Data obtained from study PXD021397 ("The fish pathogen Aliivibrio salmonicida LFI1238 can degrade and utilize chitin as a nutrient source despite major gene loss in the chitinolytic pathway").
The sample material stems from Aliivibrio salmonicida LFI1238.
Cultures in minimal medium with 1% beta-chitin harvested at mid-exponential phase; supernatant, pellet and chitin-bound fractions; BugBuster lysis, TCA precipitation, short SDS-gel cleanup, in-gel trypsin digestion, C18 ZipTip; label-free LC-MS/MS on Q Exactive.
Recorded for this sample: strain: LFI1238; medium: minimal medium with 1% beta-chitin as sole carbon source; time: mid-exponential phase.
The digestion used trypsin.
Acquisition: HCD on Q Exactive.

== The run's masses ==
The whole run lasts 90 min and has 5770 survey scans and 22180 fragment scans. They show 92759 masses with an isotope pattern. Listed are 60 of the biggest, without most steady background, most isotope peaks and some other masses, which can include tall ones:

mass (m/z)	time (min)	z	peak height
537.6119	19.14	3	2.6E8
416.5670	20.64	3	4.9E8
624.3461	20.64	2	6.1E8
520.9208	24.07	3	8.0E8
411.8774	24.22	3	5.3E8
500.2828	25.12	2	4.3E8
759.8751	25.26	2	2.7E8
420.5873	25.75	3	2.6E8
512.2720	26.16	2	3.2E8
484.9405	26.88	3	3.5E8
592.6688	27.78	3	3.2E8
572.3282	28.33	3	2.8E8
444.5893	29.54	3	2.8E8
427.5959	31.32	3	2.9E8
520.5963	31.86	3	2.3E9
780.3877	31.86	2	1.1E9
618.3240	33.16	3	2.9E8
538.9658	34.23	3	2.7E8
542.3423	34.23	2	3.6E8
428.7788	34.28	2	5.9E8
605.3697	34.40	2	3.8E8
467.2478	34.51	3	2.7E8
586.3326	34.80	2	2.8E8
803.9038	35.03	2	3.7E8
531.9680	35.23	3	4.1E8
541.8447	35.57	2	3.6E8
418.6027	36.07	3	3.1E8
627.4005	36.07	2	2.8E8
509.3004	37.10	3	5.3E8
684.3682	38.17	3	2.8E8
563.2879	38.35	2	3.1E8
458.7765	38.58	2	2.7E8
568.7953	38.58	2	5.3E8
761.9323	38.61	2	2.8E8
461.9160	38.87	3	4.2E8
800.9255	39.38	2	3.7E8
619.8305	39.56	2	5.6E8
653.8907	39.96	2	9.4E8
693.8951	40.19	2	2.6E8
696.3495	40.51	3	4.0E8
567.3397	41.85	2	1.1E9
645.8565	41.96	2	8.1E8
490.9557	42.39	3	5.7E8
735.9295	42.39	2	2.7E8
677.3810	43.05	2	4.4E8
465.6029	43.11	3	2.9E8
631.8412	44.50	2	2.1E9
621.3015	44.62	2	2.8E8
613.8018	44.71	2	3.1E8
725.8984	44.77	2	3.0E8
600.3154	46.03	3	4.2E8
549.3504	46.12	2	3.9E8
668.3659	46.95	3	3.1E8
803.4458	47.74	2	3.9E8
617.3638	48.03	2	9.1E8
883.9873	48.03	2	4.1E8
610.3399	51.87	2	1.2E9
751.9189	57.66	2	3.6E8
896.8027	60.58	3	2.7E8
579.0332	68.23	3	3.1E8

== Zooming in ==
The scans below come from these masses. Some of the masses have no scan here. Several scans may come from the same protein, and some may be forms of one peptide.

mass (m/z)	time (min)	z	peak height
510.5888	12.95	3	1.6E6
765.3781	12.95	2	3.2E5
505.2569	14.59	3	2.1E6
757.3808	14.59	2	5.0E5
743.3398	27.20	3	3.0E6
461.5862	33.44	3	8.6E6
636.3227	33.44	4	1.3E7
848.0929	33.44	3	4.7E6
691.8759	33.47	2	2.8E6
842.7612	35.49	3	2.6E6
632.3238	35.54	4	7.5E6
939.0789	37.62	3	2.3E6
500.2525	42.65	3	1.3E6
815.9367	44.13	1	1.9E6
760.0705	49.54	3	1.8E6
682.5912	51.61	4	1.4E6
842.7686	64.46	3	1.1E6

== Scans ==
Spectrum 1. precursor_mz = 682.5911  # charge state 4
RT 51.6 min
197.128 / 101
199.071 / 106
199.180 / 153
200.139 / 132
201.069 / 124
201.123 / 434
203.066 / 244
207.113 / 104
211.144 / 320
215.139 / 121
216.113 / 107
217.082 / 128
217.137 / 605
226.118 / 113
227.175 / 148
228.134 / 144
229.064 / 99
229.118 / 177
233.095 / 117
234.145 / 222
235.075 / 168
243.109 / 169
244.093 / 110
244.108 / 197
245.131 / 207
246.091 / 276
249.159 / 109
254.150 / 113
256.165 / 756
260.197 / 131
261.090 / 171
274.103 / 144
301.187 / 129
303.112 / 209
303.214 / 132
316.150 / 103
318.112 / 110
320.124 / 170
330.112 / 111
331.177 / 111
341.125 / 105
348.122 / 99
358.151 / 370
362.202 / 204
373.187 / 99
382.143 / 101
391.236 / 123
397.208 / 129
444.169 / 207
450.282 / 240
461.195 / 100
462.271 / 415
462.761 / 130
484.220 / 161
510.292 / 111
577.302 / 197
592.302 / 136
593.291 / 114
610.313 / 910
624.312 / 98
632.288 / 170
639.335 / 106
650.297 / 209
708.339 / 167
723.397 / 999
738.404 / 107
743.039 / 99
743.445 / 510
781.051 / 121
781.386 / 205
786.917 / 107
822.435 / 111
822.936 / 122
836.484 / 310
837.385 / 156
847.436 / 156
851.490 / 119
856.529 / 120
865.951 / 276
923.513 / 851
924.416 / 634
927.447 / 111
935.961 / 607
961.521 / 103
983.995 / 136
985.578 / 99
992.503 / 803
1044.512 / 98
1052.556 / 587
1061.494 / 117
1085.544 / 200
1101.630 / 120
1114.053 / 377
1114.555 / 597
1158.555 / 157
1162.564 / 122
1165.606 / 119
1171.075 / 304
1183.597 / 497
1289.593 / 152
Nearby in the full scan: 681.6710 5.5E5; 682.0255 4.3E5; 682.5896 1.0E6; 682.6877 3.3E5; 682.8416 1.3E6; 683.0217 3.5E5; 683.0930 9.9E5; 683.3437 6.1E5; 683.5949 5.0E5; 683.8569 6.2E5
Fragment annotation:
303.214	y2
450.282	y3
610.313	y4
723.397	y5
362.202	y5++
836.484	y6
923.513	y7
1052.556	y8
1183.597	y9
592.302	y9++
935.961	y15++
624.312	y15+++
992.503	y16++
1085.544	y17++
1114.053	y18++
743.039	y18+++
1171.075	y19++
781.051	y19+++
256.165	b3
593.291	y4-NH3
983.995	y16-NH3++
1162.564	y19-NH3++
484.220	b5-NH3
927.447	b9-NH3
199.071	SE-H2O internal
199.180	LL-CO internal
201.123	LS internal
216.113	GW-CO internal
217.082	SE internal
217.137	IM-CO internal
227.175	LL internal
233.095	ME-CO internal
244.108	GW internal
245.131	IM internal
246.091	MN internal
261.090	ME internal
303.112	MNG internal
316.150	DTV internal
330.112	MES-H2O internal
348.122	MES internal
358.151	NGW internal
781.386	y19+++ isotope
1114.555	y18++ isotope
Hits:
#1 AAIMNGWLSERDTVMESLLC[+57.0215]FKR (secure)

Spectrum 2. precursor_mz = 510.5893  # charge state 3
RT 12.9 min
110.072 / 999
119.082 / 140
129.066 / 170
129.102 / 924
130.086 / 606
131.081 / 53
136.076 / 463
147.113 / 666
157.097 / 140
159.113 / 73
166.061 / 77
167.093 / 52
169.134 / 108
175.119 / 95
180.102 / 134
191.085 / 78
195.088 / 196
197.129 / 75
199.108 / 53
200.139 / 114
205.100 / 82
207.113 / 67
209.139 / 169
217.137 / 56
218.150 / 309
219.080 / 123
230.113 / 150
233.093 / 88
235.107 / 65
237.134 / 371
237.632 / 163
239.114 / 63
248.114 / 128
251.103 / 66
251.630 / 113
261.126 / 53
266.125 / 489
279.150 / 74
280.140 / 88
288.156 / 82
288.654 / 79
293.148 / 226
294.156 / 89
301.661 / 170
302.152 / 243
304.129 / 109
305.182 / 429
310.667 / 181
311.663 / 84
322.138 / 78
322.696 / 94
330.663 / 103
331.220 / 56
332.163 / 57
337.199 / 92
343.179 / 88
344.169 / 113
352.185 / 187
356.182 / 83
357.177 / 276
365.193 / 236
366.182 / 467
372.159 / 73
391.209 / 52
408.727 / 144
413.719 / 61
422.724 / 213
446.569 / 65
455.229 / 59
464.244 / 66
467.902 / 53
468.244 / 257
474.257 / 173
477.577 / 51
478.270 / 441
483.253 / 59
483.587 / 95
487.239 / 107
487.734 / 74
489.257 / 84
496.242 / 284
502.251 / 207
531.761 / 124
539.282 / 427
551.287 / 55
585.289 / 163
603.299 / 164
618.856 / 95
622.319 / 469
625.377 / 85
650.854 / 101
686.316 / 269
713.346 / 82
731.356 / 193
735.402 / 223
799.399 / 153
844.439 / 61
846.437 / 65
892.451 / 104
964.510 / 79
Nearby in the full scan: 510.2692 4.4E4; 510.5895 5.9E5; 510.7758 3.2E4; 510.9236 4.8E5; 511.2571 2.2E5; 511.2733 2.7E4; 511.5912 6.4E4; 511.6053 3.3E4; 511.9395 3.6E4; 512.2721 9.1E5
Fragment annotation:
147.113	y1
218.150	y2
305.182	y3
468.244	y4
539.282	y5
686.316	y6
799.399	y7
467.902	y12+++
129.066	b2
266.125	b3
365.193	b4
502.251	b5
251.630	b5++
603.299	b6
302.152	b6++
731.356	b7
366.182	b7++
844.439	b8
422.724	b8++
496.242	b9++
531.761	b10++
129.102	y1-H2O
130.086	y1-NH3
200.139	y2-H2O
288.156	y3-NH3
622.319	y6-CH4SO
735.402	y7-CH4SO
455.229	y8-H2O++
964.510	y9-CH4SO
248.114	b3-H2O
585.289	b6-H2O
293.148	b6-H2O++
713.346	b7-H2O
357.177	b7-H2O++
413.719	b8-H2O++
487.239	b9-H2O++
487.734	b9-NH3++
337.199	a4
474.257	a5
489.257	prec-CH4SO+++
167.093	GH-CO internal
191.085	M[+15.9949]A-CO internal
195.088	GH internal
207.113	AY-CO internal
209.139	HV-CO internal
219.080	M[+15.9949]A internal
230.113	TQ internal
233.093	YS-H2O internal
235.107	AY internal
237.134	HV internal
239.114	HT internal
251.103	YS internal
261.126	IM[+15.9949] internal
294.156	GHV internal
304.129	AYS-H2O internal
322.138	AYS internal
332.163	IM[+15.9949]A internal
110.072	immonium H
136.076	immonium Y
Hits:
#1 AGHVHTQIM[+15.9949]AYSAK (secure)

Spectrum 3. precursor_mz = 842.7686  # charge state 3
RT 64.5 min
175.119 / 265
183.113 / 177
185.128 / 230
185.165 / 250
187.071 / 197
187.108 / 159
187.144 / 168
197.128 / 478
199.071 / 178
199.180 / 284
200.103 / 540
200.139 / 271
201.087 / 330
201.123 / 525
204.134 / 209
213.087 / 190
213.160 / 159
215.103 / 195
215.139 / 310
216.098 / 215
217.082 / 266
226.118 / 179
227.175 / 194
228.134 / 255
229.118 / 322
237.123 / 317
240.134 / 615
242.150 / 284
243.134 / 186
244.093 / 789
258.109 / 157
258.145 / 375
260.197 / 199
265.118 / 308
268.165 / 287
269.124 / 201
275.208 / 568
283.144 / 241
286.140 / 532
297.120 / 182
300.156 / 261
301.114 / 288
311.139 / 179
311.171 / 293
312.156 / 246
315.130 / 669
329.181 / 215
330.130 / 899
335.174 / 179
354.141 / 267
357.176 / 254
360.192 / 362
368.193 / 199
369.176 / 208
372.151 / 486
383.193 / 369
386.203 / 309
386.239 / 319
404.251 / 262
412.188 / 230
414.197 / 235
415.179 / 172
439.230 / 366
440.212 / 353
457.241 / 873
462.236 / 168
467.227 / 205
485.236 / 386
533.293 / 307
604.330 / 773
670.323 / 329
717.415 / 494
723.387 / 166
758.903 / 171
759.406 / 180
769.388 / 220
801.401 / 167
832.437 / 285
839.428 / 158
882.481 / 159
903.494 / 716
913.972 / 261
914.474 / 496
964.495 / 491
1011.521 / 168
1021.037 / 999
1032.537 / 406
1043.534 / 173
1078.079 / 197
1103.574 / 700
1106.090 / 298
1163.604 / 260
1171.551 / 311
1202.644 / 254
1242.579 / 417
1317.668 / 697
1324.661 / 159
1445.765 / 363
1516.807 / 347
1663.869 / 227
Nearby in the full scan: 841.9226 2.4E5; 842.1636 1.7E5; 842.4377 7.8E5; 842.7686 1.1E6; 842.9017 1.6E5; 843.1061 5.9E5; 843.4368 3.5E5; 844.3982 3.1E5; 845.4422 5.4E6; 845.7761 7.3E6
Fragment annotation:
275.208	y2
404.251	y3
533.293	y4
604.330	y5
717.415	y6
903.494	y7
1032.537	y8
1103.574	y9
1202.644	y10
1317.668	y11
1445.765	y12
723.387	y12++
1516.807	y13
758.903	y13++
1663.869	y14
832.437	y14++
913.972	y15++
964.495	y16++
1021.037	y17++
1106.090	y19++
1163.604	y20++
200.103	b3
315.130	b4
372.151	b5
485.236	b6
386.239	y3-H2O
258.145	y4-H2O++
297.120	b4-H2O
354.141	b5-H2O
467.227	b6-H2O
457.241	a6
244.093	GAD internal
286.140	DGI internal
300.156	VAE internal
301.114	GADG internal
330.130	AEE internal
357.176	ADGI internal
412.188	TYF internal
462.236	FAKD internal
759.406	y13++ isotope
914.474	y15++ isotope
Hits:
#1 AGADGILTYFAKDVAEWLAEEKK with an M+1 precursor (secure)

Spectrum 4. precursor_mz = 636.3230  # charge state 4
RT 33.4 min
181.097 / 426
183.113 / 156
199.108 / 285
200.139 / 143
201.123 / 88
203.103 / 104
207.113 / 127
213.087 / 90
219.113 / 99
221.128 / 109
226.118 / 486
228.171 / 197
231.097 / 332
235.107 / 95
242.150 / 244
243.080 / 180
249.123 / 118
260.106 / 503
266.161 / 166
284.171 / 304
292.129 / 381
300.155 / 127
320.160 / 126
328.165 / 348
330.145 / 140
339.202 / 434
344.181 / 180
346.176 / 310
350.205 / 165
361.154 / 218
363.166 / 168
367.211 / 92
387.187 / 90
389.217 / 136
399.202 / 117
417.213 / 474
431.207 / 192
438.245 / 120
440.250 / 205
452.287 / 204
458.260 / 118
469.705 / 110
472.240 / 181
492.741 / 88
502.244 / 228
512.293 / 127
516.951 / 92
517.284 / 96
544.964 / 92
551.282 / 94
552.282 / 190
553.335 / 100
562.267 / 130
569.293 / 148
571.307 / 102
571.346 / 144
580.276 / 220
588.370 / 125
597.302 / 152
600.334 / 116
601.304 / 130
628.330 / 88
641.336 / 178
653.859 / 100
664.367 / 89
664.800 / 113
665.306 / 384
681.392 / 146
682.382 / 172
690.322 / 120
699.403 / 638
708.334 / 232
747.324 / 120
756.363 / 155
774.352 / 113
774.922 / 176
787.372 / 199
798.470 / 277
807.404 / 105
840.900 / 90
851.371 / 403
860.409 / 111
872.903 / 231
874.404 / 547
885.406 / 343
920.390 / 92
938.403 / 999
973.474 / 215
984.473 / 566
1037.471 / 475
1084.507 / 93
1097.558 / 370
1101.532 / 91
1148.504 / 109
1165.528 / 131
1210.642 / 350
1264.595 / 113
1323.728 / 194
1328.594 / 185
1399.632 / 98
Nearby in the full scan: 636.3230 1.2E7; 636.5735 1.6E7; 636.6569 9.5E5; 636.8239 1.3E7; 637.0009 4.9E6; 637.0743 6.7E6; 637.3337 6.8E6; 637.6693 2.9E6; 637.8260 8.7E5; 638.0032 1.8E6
Fragment annotation:
284.171	y2
431.207	y3
502.244	y4
665.306	y5
851.371	y7
938.403	y8
469.705	y8++
1037.471	y9
1165.528	y10
1328.594	y11
664.800	y11++
1399.632	y12
872.903	y15++
228.171	b2
458.260	b4
571.346	b5
699.403	b6
350.205	b6++
798.470	b7
266.161	y2-H2O
367.211	y3-CH4SO
438.245	y4-CH4SO
787.372	y7-CH4SO
874.404	y8-CH4SO
920.390	y8-H2O
973.474	y9-CH4SO
1101.532	y10-CH4SO
1148.504	y10-NH3
1264.595	y11-CH4SO
840.900	y15-CH4SO++
440.250	b4-H2O
553.335	b5-H2O
681.392	b6-H2O
682.382	b6-NH3
320.160	TFA internal
328.165	PTF-H2O internal
344.181	TEL internal
346.176	PTF internal
363.166	AYQ internal
417.213	PTFA internal
472.240	TELQ internal
580.276	PTFAY internal
708.334	PTFAYQ internal
Hits:
#1 VKTELQVPTFAYQVSGEYAM[+15.9949]HK (secure)

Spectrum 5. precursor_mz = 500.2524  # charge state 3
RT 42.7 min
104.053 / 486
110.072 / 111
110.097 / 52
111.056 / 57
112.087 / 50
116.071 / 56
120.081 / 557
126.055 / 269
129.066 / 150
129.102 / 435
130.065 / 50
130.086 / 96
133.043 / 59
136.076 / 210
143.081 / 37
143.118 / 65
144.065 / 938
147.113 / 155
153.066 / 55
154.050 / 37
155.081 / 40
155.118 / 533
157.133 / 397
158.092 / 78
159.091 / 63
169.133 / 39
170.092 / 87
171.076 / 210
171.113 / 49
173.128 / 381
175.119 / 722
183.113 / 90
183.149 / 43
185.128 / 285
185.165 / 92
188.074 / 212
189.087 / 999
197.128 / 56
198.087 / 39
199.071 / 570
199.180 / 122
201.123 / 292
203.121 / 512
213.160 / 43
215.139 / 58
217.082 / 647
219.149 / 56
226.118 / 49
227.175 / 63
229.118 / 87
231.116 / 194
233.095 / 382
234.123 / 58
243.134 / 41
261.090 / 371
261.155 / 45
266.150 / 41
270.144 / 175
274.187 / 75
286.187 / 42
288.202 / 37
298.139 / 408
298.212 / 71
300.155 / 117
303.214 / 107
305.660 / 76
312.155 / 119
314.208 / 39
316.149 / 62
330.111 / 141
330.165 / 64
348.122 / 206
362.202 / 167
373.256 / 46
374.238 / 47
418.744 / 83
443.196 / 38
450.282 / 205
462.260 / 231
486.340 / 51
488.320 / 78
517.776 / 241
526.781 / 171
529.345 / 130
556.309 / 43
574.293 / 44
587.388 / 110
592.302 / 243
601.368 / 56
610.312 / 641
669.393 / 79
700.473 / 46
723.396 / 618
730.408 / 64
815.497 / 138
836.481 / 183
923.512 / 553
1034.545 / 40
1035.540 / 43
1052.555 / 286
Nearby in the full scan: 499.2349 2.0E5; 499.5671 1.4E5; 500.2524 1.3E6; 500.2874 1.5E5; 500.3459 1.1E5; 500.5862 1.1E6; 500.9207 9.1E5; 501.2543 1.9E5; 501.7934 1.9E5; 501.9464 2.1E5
Relative to scan 1, the neutral mass is about 1228.60 Da lighter. The peaks in common include that scan's y3, y4, y5, y5++, y6, y7, y8 and y9++.
Fragment annotation:
175.119	y1
303.214	y2
450.282	y3
610.312	y4
305.660	y4++
723.396	y5
362.202	y5++
836.481	y6
418.744	y6++
923.512	y7
462.260	y7++
1052.555	y8
526.781	y8++
592.302	y9++
217.082	b2
316.149	b3
158.092	y1-NH3
286.187	y2-NH3
1034.545	y8-H2O
517.776	y8-H2O++
199.071	b2-H2O
298.139	b3-H2O
189.087	a2
173.128	TV-CO internal
183.113	TV-H2O internal
199.180	LL-CO internal
201.123	TV internal
203.121	VM-CO internal
227.175	LL internal
231.116	VM internal
233.095	ME-CO internal
261.090	ME internal
312.155	ESL-H2O internal
314.208	SLL internal
330.111	MES-H2O internal
330.165	ESL internal
348.122	MES internal
104.053	immonium M
112.087	immonium R-NH3
120.081	immonium F
133.043	immonium C(cam)
1035.540	y8-H2O isotope
Hits:
#1 DTVMESLLC[+57.0215]FKR (secure)

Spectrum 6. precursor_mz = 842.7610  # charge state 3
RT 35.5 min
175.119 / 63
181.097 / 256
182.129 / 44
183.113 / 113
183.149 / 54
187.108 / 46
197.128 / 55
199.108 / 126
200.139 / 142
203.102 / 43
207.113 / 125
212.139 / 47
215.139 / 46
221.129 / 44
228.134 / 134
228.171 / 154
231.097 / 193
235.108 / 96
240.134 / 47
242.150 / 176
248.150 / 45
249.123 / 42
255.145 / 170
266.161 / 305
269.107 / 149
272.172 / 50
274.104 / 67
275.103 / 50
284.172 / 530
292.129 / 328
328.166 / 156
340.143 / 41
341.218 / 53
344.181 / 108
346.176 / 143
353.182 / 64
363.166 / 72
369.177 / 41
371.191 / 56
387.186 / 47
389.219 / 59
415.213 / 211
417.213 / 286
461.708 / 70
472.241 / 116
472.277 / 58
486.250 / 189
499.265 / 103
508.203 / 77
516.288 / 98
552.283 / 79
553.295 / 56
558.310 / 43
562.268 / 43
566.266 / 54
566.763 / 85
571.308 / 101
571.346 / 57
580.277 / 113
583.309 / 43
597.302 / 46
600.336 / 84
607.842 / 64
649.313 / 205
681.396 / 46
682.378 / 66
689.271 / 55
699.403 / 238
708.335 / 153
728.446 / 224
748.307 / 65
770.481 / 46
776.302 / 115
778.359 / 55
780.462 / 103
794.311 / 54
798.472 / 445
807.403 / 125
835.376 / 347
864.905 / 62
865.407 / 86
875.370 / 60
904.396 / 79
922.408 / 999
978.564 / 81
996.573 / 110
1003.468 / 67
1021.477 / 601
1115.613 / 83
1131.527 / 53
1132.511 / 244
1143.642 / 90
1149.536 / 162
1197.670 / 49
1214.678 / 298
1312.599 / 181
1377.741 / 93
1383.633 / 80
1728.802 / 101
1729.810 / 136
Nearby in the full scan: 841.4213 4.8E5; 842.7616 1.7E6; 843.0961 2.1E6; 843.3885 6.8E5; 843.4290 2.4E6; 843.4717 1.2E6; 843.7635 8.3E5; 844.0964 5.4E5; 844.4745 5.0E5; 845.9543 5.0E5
Against scan 4, this peptide measures about 16.00 Da lighter. Recurring here: scan 4's b2, b5, b6, b7 and y2. Shifted by that mass: scan 4's y3 to 415.213, y4 to 486.250, y5 to 649.313, y7 to 835.376, y8 to 922.408.
Fragment annotation:
284.172	y2
415.213	y3
486.250	y4
649.313	y5
778.359	y6
835.376	y7
922.408	y8
461.708	y8++
1021.477	y9
1149.536	y10
1312.599	y11
1383.633	y12
1728.802	y15
864.905	y15++
228.171	b2
571.346	b5
699.403	b6
798.472	b7
996.573	b9
1143.642	b10
1214.678	b11
607.842	b11++
1377.741	b12
266.161	y2-H2O
904.396	y8-H2O
1003.468	y9-H2O
1131.527	y10-H2O
1132.511	y10-NH3
566.266	y10-H2O++
566.763	y10-NH3++
681.396	b6-H2O
682.378	b6-NH3
780.462	b7-H2O
978.564	b9-H2O
770.481	a7
181.097	PT-H2O internal
187.108	VS internal
197.128	VP internal
199.108	PT internal
200.139	QV-CO internal
203.102	TE-CO internal
207.113	AY-CO internal
221.129	TF-CO internal
228.134	QV internal
231.097	TE internal
235.108	AY internal
242.150	LQ internal
249.123	TF internal
269.107	MH internal
274.104	SGE internal
292.129	YQ internal
328.166	PTF-H2O internal
340.143	AMH internal
341.218	LQV internal
344.181	TEL internal
346.176	PTF internal
353.182	ELQ-H2O internal
363.166	AYQ internal
371.191	ELQ internal
417.213	PTFA internal
472.241	TELQ internal
472.277	KTEL internal
580.277	PTFAY internal
708.335	PTFAYQ internal
865.407	y15++ isotope
1729.810	y15 isotope
Hits:
#1 VKTELQVPTFAYQVSGEYAMHK (secure)

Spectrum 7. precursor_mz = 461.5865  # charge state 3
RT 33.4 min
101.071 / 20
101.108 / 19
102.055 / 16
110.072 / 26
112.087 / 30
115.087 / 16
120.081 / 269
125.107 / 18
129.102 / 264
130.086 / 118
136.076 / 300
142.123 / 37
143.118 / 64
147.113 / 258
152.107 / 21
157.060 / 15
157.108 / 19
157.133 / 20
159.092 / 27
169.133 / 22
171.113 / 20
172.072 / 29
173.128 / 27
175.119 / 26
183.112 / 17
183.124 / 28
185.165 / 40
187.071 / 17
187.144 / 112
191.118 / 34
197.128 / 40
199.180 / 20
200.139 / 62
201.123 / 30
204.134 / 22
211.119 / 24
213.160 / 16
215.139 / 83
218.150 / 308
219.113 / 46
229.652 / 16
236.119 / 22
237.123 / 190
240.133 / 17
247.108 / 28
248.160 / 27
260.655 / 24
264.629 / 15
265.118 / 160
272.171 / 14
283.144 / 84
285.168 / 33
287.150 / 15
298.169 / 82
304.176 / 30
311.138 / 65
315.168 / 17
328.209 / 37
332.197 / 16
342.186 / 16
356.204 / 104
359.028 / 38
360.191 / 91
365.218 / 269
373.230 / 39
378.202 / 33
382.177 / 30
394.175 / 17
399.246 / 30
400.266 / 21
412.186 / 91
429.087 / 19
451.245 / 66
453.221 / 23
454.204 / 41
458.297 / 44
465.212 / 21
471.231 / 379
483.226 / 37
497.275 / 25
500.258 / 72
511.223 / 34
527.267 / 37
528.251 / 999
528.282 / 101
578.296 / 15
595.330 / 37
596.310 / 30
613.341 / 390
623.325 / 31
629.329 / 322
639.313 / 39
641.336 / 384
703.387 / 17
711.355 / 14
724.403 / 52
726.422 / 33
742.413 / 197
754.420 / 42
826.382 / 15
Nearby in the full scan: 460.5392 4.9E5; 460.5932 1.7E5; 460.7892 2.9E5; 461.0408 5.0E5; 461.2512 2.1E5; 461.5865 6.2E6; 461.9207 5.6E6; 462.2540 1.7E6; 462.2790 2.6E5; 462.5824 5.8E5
Fragment annotation:
147.113	y1
218.150	y2
365.218	y3
183.112	y3++
528.282	y4
629.329	y5
315.168	y5++
742.413	y6
285.168	b3
356.204	b4
471.231	b5
236.119	b5++
528.251	b6
264.629	b6++
641.336	b7
754.420	b8
129.102	y1-H2O
130.086	y1-NH3
200.139	y2-H2O
201.123	y2-NH3
724.403	y6-H2O
211.119	b2-NH3
453.221	b5-H2O
454.204	b5-NH3
511.223	b6-NH3
623.325	b7-H2O
328.209	a4
500.258	a6
613.341	a7
726.422	a8
143.118	GI-CO internal
171.113	GI internal
187.071	AD internal
187.144	LT-CO internal
191.118	FA-CO internal
197.128	LT-H2O internal
215.139	LT internal
219.113	FA internal
237.123	TY-CO internal
247.108	TY-H2O internal
265.118	TY internal
283.144	YF-CO internal
311.138	YF internal
360.191	LTY-H2O internal
378.202	LTY internal
382.177	YFA internal
394.175	TYF-H2O internal
412.186	TYF internal
483.226	TYFA internal
101.108	immonium K
112.087	immonium R-NH3
120.081	immonium F
136.076	immonium Y
Hits:
#1 RAGADGILTYFAK (secure)

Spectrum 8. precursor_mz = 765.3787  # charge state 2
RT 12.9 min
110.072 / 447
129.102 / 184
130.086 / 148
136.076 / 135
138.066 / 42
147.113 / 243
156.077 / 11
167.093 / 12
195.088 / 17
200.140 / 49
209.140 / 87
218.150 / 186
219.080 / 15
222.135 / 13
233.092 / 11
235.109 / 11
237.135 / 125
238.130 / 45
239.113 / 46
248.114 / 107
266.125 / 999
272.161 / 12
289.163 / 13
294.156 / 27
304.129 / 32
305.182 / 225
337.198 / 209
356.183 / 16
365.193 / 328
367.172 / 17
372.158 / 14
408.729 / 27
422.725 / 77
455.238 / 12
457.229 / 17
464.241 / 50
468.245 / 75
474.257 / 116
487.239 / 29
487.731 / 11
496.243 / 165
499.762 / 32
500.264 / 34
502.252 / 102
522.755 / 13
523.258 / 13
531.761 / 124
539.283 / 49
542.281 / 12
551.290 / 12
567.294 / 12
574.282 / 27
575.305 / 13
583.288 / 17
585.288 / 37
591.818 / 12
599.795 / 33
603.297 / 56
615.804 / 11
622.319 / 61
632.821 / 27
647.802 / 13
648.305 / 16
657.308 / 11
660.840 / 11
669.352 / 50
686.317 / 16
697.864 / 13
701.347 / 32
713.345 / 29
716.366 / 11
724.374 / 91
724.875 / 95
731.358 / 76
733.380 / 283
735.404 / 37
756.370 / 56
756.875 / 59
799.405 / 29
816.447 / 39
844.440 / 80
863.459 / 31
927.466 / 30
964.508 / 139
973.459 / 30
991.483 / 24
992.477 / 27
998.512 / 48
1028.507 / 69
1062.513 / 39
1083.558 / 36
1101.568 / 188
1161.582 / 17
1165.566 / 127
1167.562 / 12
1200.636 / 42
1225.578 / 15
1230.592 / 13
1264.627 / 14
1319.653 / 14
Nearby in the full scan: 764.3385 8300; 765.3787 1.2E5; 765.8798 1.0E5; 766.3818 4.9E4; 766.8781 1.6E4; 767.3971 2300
Same neutral mass as scan 2, at another charge and at about the same time. Shared peaks include scan 2's b10++, y1, y2, y3, y4, y5, y6 and y7.
Fragment annotation:
147.113	y1
218.150	y2
305.182	y3
468.245	y4
539.283	y5
686.317	y6
799.405	y7
927.466	y8
1028.507	y9
1165.566	y10
583.288	y10++
1264.627	y11
632.821	y11++
701.347	y12++
266.125	b3
365.193	b4
502.252	b5
603.297	b6
731.358	b7
844.440	b8
422.725	b8++
991.483	b9
496.243	b9++
1062.513	b10
531.761	b10++
1225.578	b11
129.102	y1-H2O
130.086	y1-NH3
200.140	y2-H2O
622.319	y6-CH4SO
735.404	y7-CH4SO
863.459	y8-CH4SO
964.508	y9-CH4SO
1101.568	y10-CH4SO
551.290	y10-CH4SO++
574.282	y10-H2O++
1200.636	y11-CH4SO
669.352	y12-CH4SO++
248.114	b3-H2O
585.288	b6-H2O
713.345	b7-H2O
973.459	b9-H2O
487.239	b9-H2O++
487.731	b9-NH3++
998.512	b10-CH4SO
522.755	b10-H2O++
1161.582	b11-CH4SO
647.802	b12-H2O++
1319.653	b13-CH4SO
238.130	a3
337.198	a4
474.257	a5
575.305	a6
816.447	a8
733.380	prec-CH4SO++
756.370	prec-H2O++
167.093	GH-CO internal
195.088	GH internal
209.140	HV-CO internal
219.080	M[+15.9949]A internal
235.109	AY internal
237.135	HV internal
239.113	HT internal
294.156	GHV internal
367.172	HTQ internal
110.072	immonium H
136.076	immonium Y
523.258	b10-H2O++ isotope
648.305	b12-H2O++ isotope
756.875	prec-H2O++ isotope
Hits:
#1 AGHVHTQIM[+15.9949]AYSAK (secure)

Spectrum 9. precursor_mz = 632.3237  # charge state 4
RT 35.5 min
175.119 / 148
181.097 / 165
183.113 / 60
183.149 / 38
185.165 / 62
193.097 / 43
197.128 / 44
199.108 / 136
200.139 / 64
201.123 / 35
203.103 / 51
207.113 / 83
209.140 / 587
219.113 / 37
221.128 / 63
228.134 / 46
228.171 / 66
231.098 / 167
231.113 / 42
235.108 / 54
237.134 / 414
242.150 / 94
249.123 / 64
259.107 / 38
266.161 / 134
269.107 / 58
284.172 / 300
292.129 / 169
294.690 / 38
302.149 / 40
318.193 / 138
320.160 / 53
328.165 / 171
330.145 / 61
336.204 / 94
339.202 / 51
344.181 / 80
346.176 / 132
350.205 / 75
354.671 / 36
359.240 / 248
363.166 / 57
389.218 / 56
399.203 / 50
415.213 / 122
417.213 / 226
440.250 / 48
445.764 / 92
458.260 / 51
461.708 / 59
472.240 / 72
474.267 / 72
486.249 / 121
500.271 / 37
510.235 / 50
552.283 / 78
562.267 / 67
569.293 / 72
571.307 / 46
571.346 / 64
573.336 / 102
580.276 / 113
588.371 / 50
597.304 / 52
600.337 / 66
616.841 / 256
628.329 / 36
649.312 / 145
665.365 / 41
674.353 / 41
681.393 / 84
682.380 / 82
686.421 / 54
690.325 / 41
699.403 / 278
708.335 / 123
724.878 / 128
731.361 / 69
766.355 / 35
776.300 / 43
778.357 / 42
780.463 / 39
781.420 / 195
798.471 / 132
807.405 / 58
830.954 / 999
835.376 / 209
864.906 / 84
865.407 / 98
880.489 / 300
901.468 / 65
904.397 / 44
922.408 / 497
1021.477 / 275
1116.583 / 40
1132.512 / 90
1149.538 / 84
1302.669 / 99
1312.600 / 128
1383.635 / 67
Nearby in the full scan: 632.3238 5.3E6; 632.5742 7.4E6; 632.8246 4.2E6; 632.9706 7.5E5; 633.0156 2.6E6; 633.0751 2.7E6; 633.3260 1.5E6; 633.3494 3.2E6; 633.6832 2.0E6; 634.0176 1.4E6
The same neutral mass as scan 6, in a different charge state and at about the same time. The peaks in common include scan 6's y7, y8, y8++, y9, y10, y11, y12 and y15++.
Fragment annotation:
284.172	y2
415.213	y3
486.249	y4
649.312	y5
778.357	y6
835.376	y7
922.408	y8
461.708	y8++
1021.477	y9
1149.538	y10
1312.600	y11
1383.635	y12
864.906	y15++
228.171	b2
458.260	b4
571.346	b5
699.403	b6
350.205	b6++
798.471	b7
266.161	y2-H2O
904.397	y8-H2O
1132.512	y10-NH3
440.250	b4-H2O
681.393	b6-H2O
682.380	b6-NH3
780.463	b7-H2O
302.149	TFA-H2O internal
320.160	TFA internal
328.165	PTF-H2O internal
344.181	TEL internal
346.176	PTF internal
363.166	AYQ internal
417.213	PTFA internal
472.240	TELQ internal
510.235	FAYQ internal
580.276	PTFAY internal
708.335	PTFAYQ internal
865.407	y15++ isotope
Hits:
#1 VKTELQVPTFAYQVSGEYAMHK (secure)
Probable co-eluting peptide: HVVITDVNEFRLDLAR, 3+, precursor 633.01. Ions: y1 175.119, b2 237.134, b3 336.204, y3 359.240, y4 474.267, b6 665.365

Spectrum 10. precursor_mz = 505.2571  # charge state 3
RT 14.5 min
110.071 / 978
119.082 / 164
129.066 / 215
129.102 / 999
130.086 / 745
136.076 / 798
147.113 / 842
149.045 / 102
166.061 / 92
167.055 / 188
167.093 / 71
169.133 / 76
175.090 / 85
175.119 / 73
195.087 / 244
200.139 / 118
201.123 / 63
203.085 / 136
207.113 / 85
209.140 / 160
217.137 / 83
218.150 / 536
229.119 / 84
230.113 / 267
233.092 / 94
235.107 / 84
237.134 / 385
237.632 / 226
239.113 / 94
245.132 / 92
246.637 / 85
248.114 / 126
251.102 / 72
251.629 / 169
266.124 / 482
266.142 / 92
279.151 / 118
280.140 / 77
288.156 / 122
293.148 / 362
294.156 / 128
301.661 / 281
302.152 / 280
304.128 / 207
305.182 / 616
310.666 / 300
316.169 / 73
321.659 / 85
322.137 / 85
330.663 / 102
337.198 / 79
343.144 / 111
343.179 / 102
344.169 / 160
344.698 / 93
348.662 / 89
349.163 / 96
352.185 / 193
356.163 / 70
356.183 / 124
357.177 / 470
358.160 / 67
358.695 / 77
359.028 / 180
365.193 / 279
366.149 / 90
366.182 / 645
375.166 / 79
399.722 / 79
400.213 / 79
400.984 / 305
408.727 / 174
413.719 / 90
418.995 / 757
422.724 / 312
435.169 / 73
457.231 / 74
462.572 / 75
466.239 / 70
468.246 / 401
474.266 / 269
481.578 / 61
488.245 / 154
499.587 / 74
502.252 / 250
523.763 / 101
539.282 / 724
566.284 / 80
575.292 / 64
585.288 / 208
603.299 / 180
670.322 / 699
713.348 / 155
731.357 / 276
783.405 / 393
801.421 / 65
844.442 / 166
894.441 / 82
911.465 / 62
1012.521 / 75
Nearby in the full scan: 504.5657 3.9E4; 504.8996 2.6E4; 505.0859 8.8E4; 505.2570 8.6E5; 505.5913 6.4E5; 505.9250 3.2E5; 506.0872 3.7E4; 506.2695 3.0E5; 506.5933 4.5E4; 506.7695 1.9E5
Relative to scan 8, the neutral mass is about 15.99 Da lighter. The peaks in common include scan 8's b7, b8, b8++, y1, y2, y3, y4 and y5. Shifted by that mass, divided by the ion's charge: scan 8's b9++ to 488.245, b10++ to 523.763, y6 to 670.322, y7 to 783.405, y8 to 911.465.
Fragment annotation:
147.113	y1
218.150	y2
305.182	y3
468.246	y4
539.282	y5
670.322	y6
783.405	y7
911.465	y8
1012.521	y9
575.292	y10++
462.572	y12+++
481.578	y13+++
129.066	b2
266.124	b3
365.193	b4
502.252	b5
251.629	b5++
603.299	b6
302.152	b6++
731.357	b7
366.182	b7++
844.442	b8
422.724	b8++
488.245	b9++
523.763	b10++
129.102	y1-H2O
130.086	y1-NH3
200.139	y2-H2O
201.123	y2-NH3
288.156	y3-NH3
894.441	y8-NH3
566.284	y10-H2O++
248.114	b3-H2O
585.288	b6-H2O
293.148	b6-H2O++
713.348	b7-H2O
357.177	b7-H2O++
413.719	b8-H2O++
337.198	a4
167.093	GH-CO internal
175.090	MA-CO internal
195.087	GH internal
203.085	MA internal
207.113	AY-CO internal
209.140	HV-CO internal
217.137	IM-CO internal
230.113	TQ internal
233.092	YS-H2O internal
235.107	AY internal
237.134	HV internal
239.113	HT internal
245.132	IM internal
251.102	YS internal
294.156	GHV internal
304.128	AYS-H2O internal
316.169	IMA internal
322.137	AYS internal
366.149	MAY internal
466.239	VHTQ internal
110.071	immonium H
136.076	immonium Y
Hits:
#1 AGHVHTQIMAYSAK (secure)

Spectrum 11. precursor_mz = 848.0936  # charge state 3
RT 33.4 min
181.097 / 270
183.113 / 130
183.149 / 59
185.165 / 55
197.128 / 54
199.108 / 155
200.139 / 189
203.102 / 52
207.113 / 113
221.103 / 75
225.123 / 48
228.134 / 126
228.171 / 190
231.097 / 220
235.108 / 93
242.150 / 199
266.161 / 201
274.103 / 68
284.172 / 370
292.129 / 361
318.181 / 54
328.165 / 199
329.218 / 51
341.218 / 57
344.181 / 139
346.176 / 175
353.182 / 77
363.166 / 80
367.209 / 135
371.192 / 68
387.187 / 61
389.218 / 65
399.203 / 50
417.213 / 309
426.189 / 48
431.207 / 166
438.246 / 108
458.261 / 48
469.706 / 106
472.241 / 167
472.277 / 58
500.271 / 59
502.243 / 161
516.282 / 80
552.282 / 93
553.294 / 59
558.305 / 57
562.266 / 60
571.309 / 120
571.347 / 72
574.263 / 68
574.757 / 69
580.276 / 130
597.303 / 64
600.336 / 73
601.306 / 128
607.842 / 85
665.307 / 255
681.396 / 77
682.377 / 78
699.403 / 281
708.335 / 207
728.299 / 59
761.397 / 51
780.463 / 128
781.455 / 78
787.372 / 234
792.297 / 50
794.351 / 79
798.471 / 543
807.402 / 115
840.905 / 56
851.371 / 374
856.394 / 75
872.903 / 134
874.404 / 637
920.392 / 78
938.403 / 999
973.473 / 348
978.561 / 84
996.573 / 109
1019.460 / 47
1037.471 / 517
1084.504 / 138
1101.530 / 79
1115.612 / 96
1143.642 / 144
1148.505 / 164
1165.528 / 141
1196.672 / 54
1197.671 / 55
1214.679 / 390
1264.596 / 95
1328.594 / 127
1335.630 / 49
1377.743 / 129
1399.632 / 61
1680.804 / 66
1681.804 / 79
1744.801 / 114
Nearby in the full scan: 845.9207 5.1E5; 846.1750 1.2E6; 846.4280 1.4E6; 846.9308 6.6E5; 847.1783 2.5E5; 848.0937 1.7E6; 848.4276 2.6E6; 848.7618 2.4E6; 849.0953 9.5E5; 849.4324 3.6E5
Same neutral mass as scan 4, at another charge and at about the same time. Recurring here: that scan's y7, y8, y8++, y9, y10, y11, y12 and y15++.
Fragment annotation:
284.172	y2
431.207	y3
502.243	y4
665.307	y5
794.351	y6
851.371	y7
426.189	y7++
938.403	y8
469.706	y8++
1037.471	y9
1165.528	y10
1328.594	y11
1399.632	y12
1744.801	y15
872.903	y15++
228.171	b2
329.218	b3
458.261	b4
571.347	b5
699.403	b6
798.471	b7
996.573	b9
1143.642	b10
1214.679	b11
607.842	b11++
1377.743	b12
266.161	y2-H2O
367.209	y3-CH4SO
438.246	y4-CH4SO
601.306	y5-CH4SO
787.372	y7-CH4SO
874.404	y8-CH4SO
920.392	y8-H2O
973.473	y9-CH4SO
1019.460	y9-H2O
1101.530	y10-CH4SO
1148.505	y10-NH3
574.263	y10-H2O++
574.757	y10-NH3++
1264.596	y11-CH4SO
1335.630	y12-CH4SO
1680.804	y15-CH4SO
840.905	y15-CH4SO++
681.396	b6-H2O
682.377	b6-NH3
780.463	b7-H2O
978.561	b9-H2O
1196.672	b11-H2O
181.097	PT-H2O internal
197.128	VP internal
199.108	PT internal
200.139	QV-CO internal
203.102	TE-CO internal
207.113	AY-CO internal
228.134	QV internal
231.097	TE internal
235.108	AY internal
242.150	LQ internal
274.103	SGE internal
292.129	YQ internal
328.165	PTF-H2O internal
341.218	LQV internal
344.181	TEL internal
346.176	PTF internal
353.182	ELQ-H2O internal
363.166	AYQ internal
371.192	ELQ internal
417.213	PTFA internal
472.241	TELQ internal
472.277	KTEL internal
580.276	PTFAY internal
708.335	PTFAYQ internal
1197.671	b11-H2O isotope
1681.804	y15-CH4SO isotope
Hits:
#1 VKTELQVPTFAYQVSGEYAM[+15.9949]HK (secure)

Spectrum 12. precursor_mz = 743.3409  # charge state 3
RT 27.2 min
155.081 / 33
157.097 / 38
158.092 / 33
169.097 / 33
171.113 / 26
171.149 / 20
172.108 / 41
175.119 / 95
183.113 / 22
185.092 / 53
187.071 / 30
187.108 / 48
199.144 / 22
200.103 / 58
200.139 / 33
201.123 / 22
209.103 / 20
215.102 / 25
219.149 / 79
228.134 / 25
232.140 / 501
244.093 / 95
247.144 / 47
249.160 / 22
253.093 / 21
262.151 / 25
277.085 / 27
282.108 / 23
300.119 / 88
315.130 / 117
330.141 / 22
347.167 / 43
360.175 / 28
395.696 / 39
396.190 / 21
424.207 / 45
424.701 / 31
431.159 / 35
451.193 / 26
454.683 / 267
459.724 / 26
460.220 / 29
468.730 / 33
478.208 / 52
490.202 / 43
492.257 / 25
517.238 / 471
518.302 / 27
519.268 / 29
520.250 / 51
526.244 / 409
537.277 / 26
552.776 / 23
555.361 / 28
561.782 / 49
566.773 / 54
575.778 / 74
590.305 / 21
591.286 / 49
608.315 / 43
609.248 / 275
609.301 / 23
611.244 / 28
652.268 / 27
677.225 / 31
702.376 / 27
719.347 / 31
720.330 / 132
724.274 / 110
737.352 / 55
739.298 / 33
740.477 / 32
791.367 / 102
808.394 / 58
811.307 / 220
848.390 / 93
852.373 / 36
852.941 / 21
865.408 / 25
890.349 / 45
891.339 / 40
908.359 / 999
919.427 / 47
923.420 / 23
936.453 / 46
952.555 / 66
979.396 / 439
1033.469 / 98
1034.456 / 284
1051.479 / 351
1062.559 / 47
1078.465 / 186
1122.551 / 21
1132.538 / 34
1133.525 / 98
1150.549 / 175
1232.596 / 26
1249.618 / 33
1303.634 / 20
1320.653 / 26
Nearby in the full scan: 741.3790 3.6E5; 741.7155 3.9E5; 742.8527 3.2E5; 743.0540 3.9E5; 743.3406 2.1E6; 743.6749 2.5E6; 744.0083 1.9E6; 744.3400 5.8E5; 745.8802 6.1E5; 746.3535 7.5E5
Fragment annotation:
175.119	y1
232.140	y2
347.167	y3
478.208	y4
609.248	y5
724.274	y6
811.307	y7
908.359	y8
454.683	y8++
979.396	y9
490.202	y9++
1078.465	y10
200.103	b2
537.277	b5
608.315	b6
737.352	b7
808.394	b8
865.408	b9
936.453	b10
468.730	b10++
1051.479	b11
526.244	b11++
1150.549	b12
575.778	b12++
1249.618	b13
1320.653	b14
158.092	y1-NH3
330.141	y3-NH3
890.349	y8-H2O
891.339	y8-NH3
519.268	b5-H2O
520.250	b5-NH3
590.305	b6-H2O
591.286	b6-NH3
719.347	b7-H2O
720.330	b7-NH3
360.175	b7-H2O++
791.367	b8-NH3
395.696	b8-H2O++
396.190	b8-NH3++
848.390	b9-NH3
424.207	b9-H2O++
424.701	b9-NH3++
919.427	b10-NH3
459.724	b10-H2O++
460.220	b10-NH3++
1033.469	b11-H2O
1034.456	b11-NH3
517.238	b11-H2O++
1132.538	b12-H2O
1133.525	b12-NH3
566.773	b12-H2O++
1232.596	b13-NH3
1303.634	b14-NH3
172.108	a2
1122.551	a12
157.097	PS-CO internal
169.097	AP internal
171.113	VA internal
171.149	VV-CO internal
183.113	LS-H2O internal
185.092	PS internal
187.071	AD internal
187.108	DV-CO internal
199.144	VV internal
201.123	LS internal
209.103	HA internal
215.102	DV internal
244.093	GAD internal
282.108	PSD-H2O internal
300.119	PSD internal
315.130	AGAD internal
431.159	PSDM internal
677.225	PSDMMD internal
Hits:
#1 QALSHAEAGADVVAPSDMMDGR (secure)

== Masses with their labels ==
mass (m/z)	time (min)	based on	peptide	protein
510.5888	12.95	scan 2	AGHVHTQIM[+15.9949]AYSAK	hemB
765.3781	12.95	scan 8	AGHVHTQIM[+15.9949]AYSAK	hemB
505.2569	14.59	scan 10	AGHVHTQIMAYSAK	hemB
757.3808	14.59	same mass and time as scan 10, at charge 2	AGHVHTQIMAYSAK	hemB
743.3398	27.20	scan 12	QALSHAEAGADVVAPSDMMDGR	hemB
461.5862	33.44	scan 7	RAGADGILTYFAK	hemB
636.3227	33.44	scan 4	VKTELQVPTFAYQVSGEYAM[+15.9949]HK	hemB
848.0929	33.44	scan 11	VKTELQVPTFAYQVSGEYAM[+15.9949]HK	hemB
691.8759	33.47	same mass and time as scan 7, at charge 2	RAGADGILTYFAK	hemB
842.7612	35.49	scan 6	VKTELQVPTFAYQVSGEYAMHK	hemB
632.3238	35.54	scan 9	VKTELQVPTFAYQVSGEYAMHK	hemB
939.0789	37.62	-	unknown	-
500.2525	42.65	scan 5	DTVMESLLC[+57.0215]FKR	hemB
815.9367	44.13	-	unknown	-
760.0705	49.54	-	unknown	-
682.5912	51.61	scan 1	AAIMNGWLSERDTVMESLLC[+57.0215]FKR	hemB
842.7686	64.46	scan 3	AGADGILTYFAKDVAEWLAEEKK with an M+1 precursor	hemB

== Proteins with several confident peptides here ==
- Scans 1, 2, 3, 4, 5, 6, 7, 8, 9, 10, 11 and 12: 7 peptides of Delta-aminolevulinic acid dehydratase (hemB, B6EHB2). These scans cover residues 159-180, 191-204 and 271-338 of its 338 residues.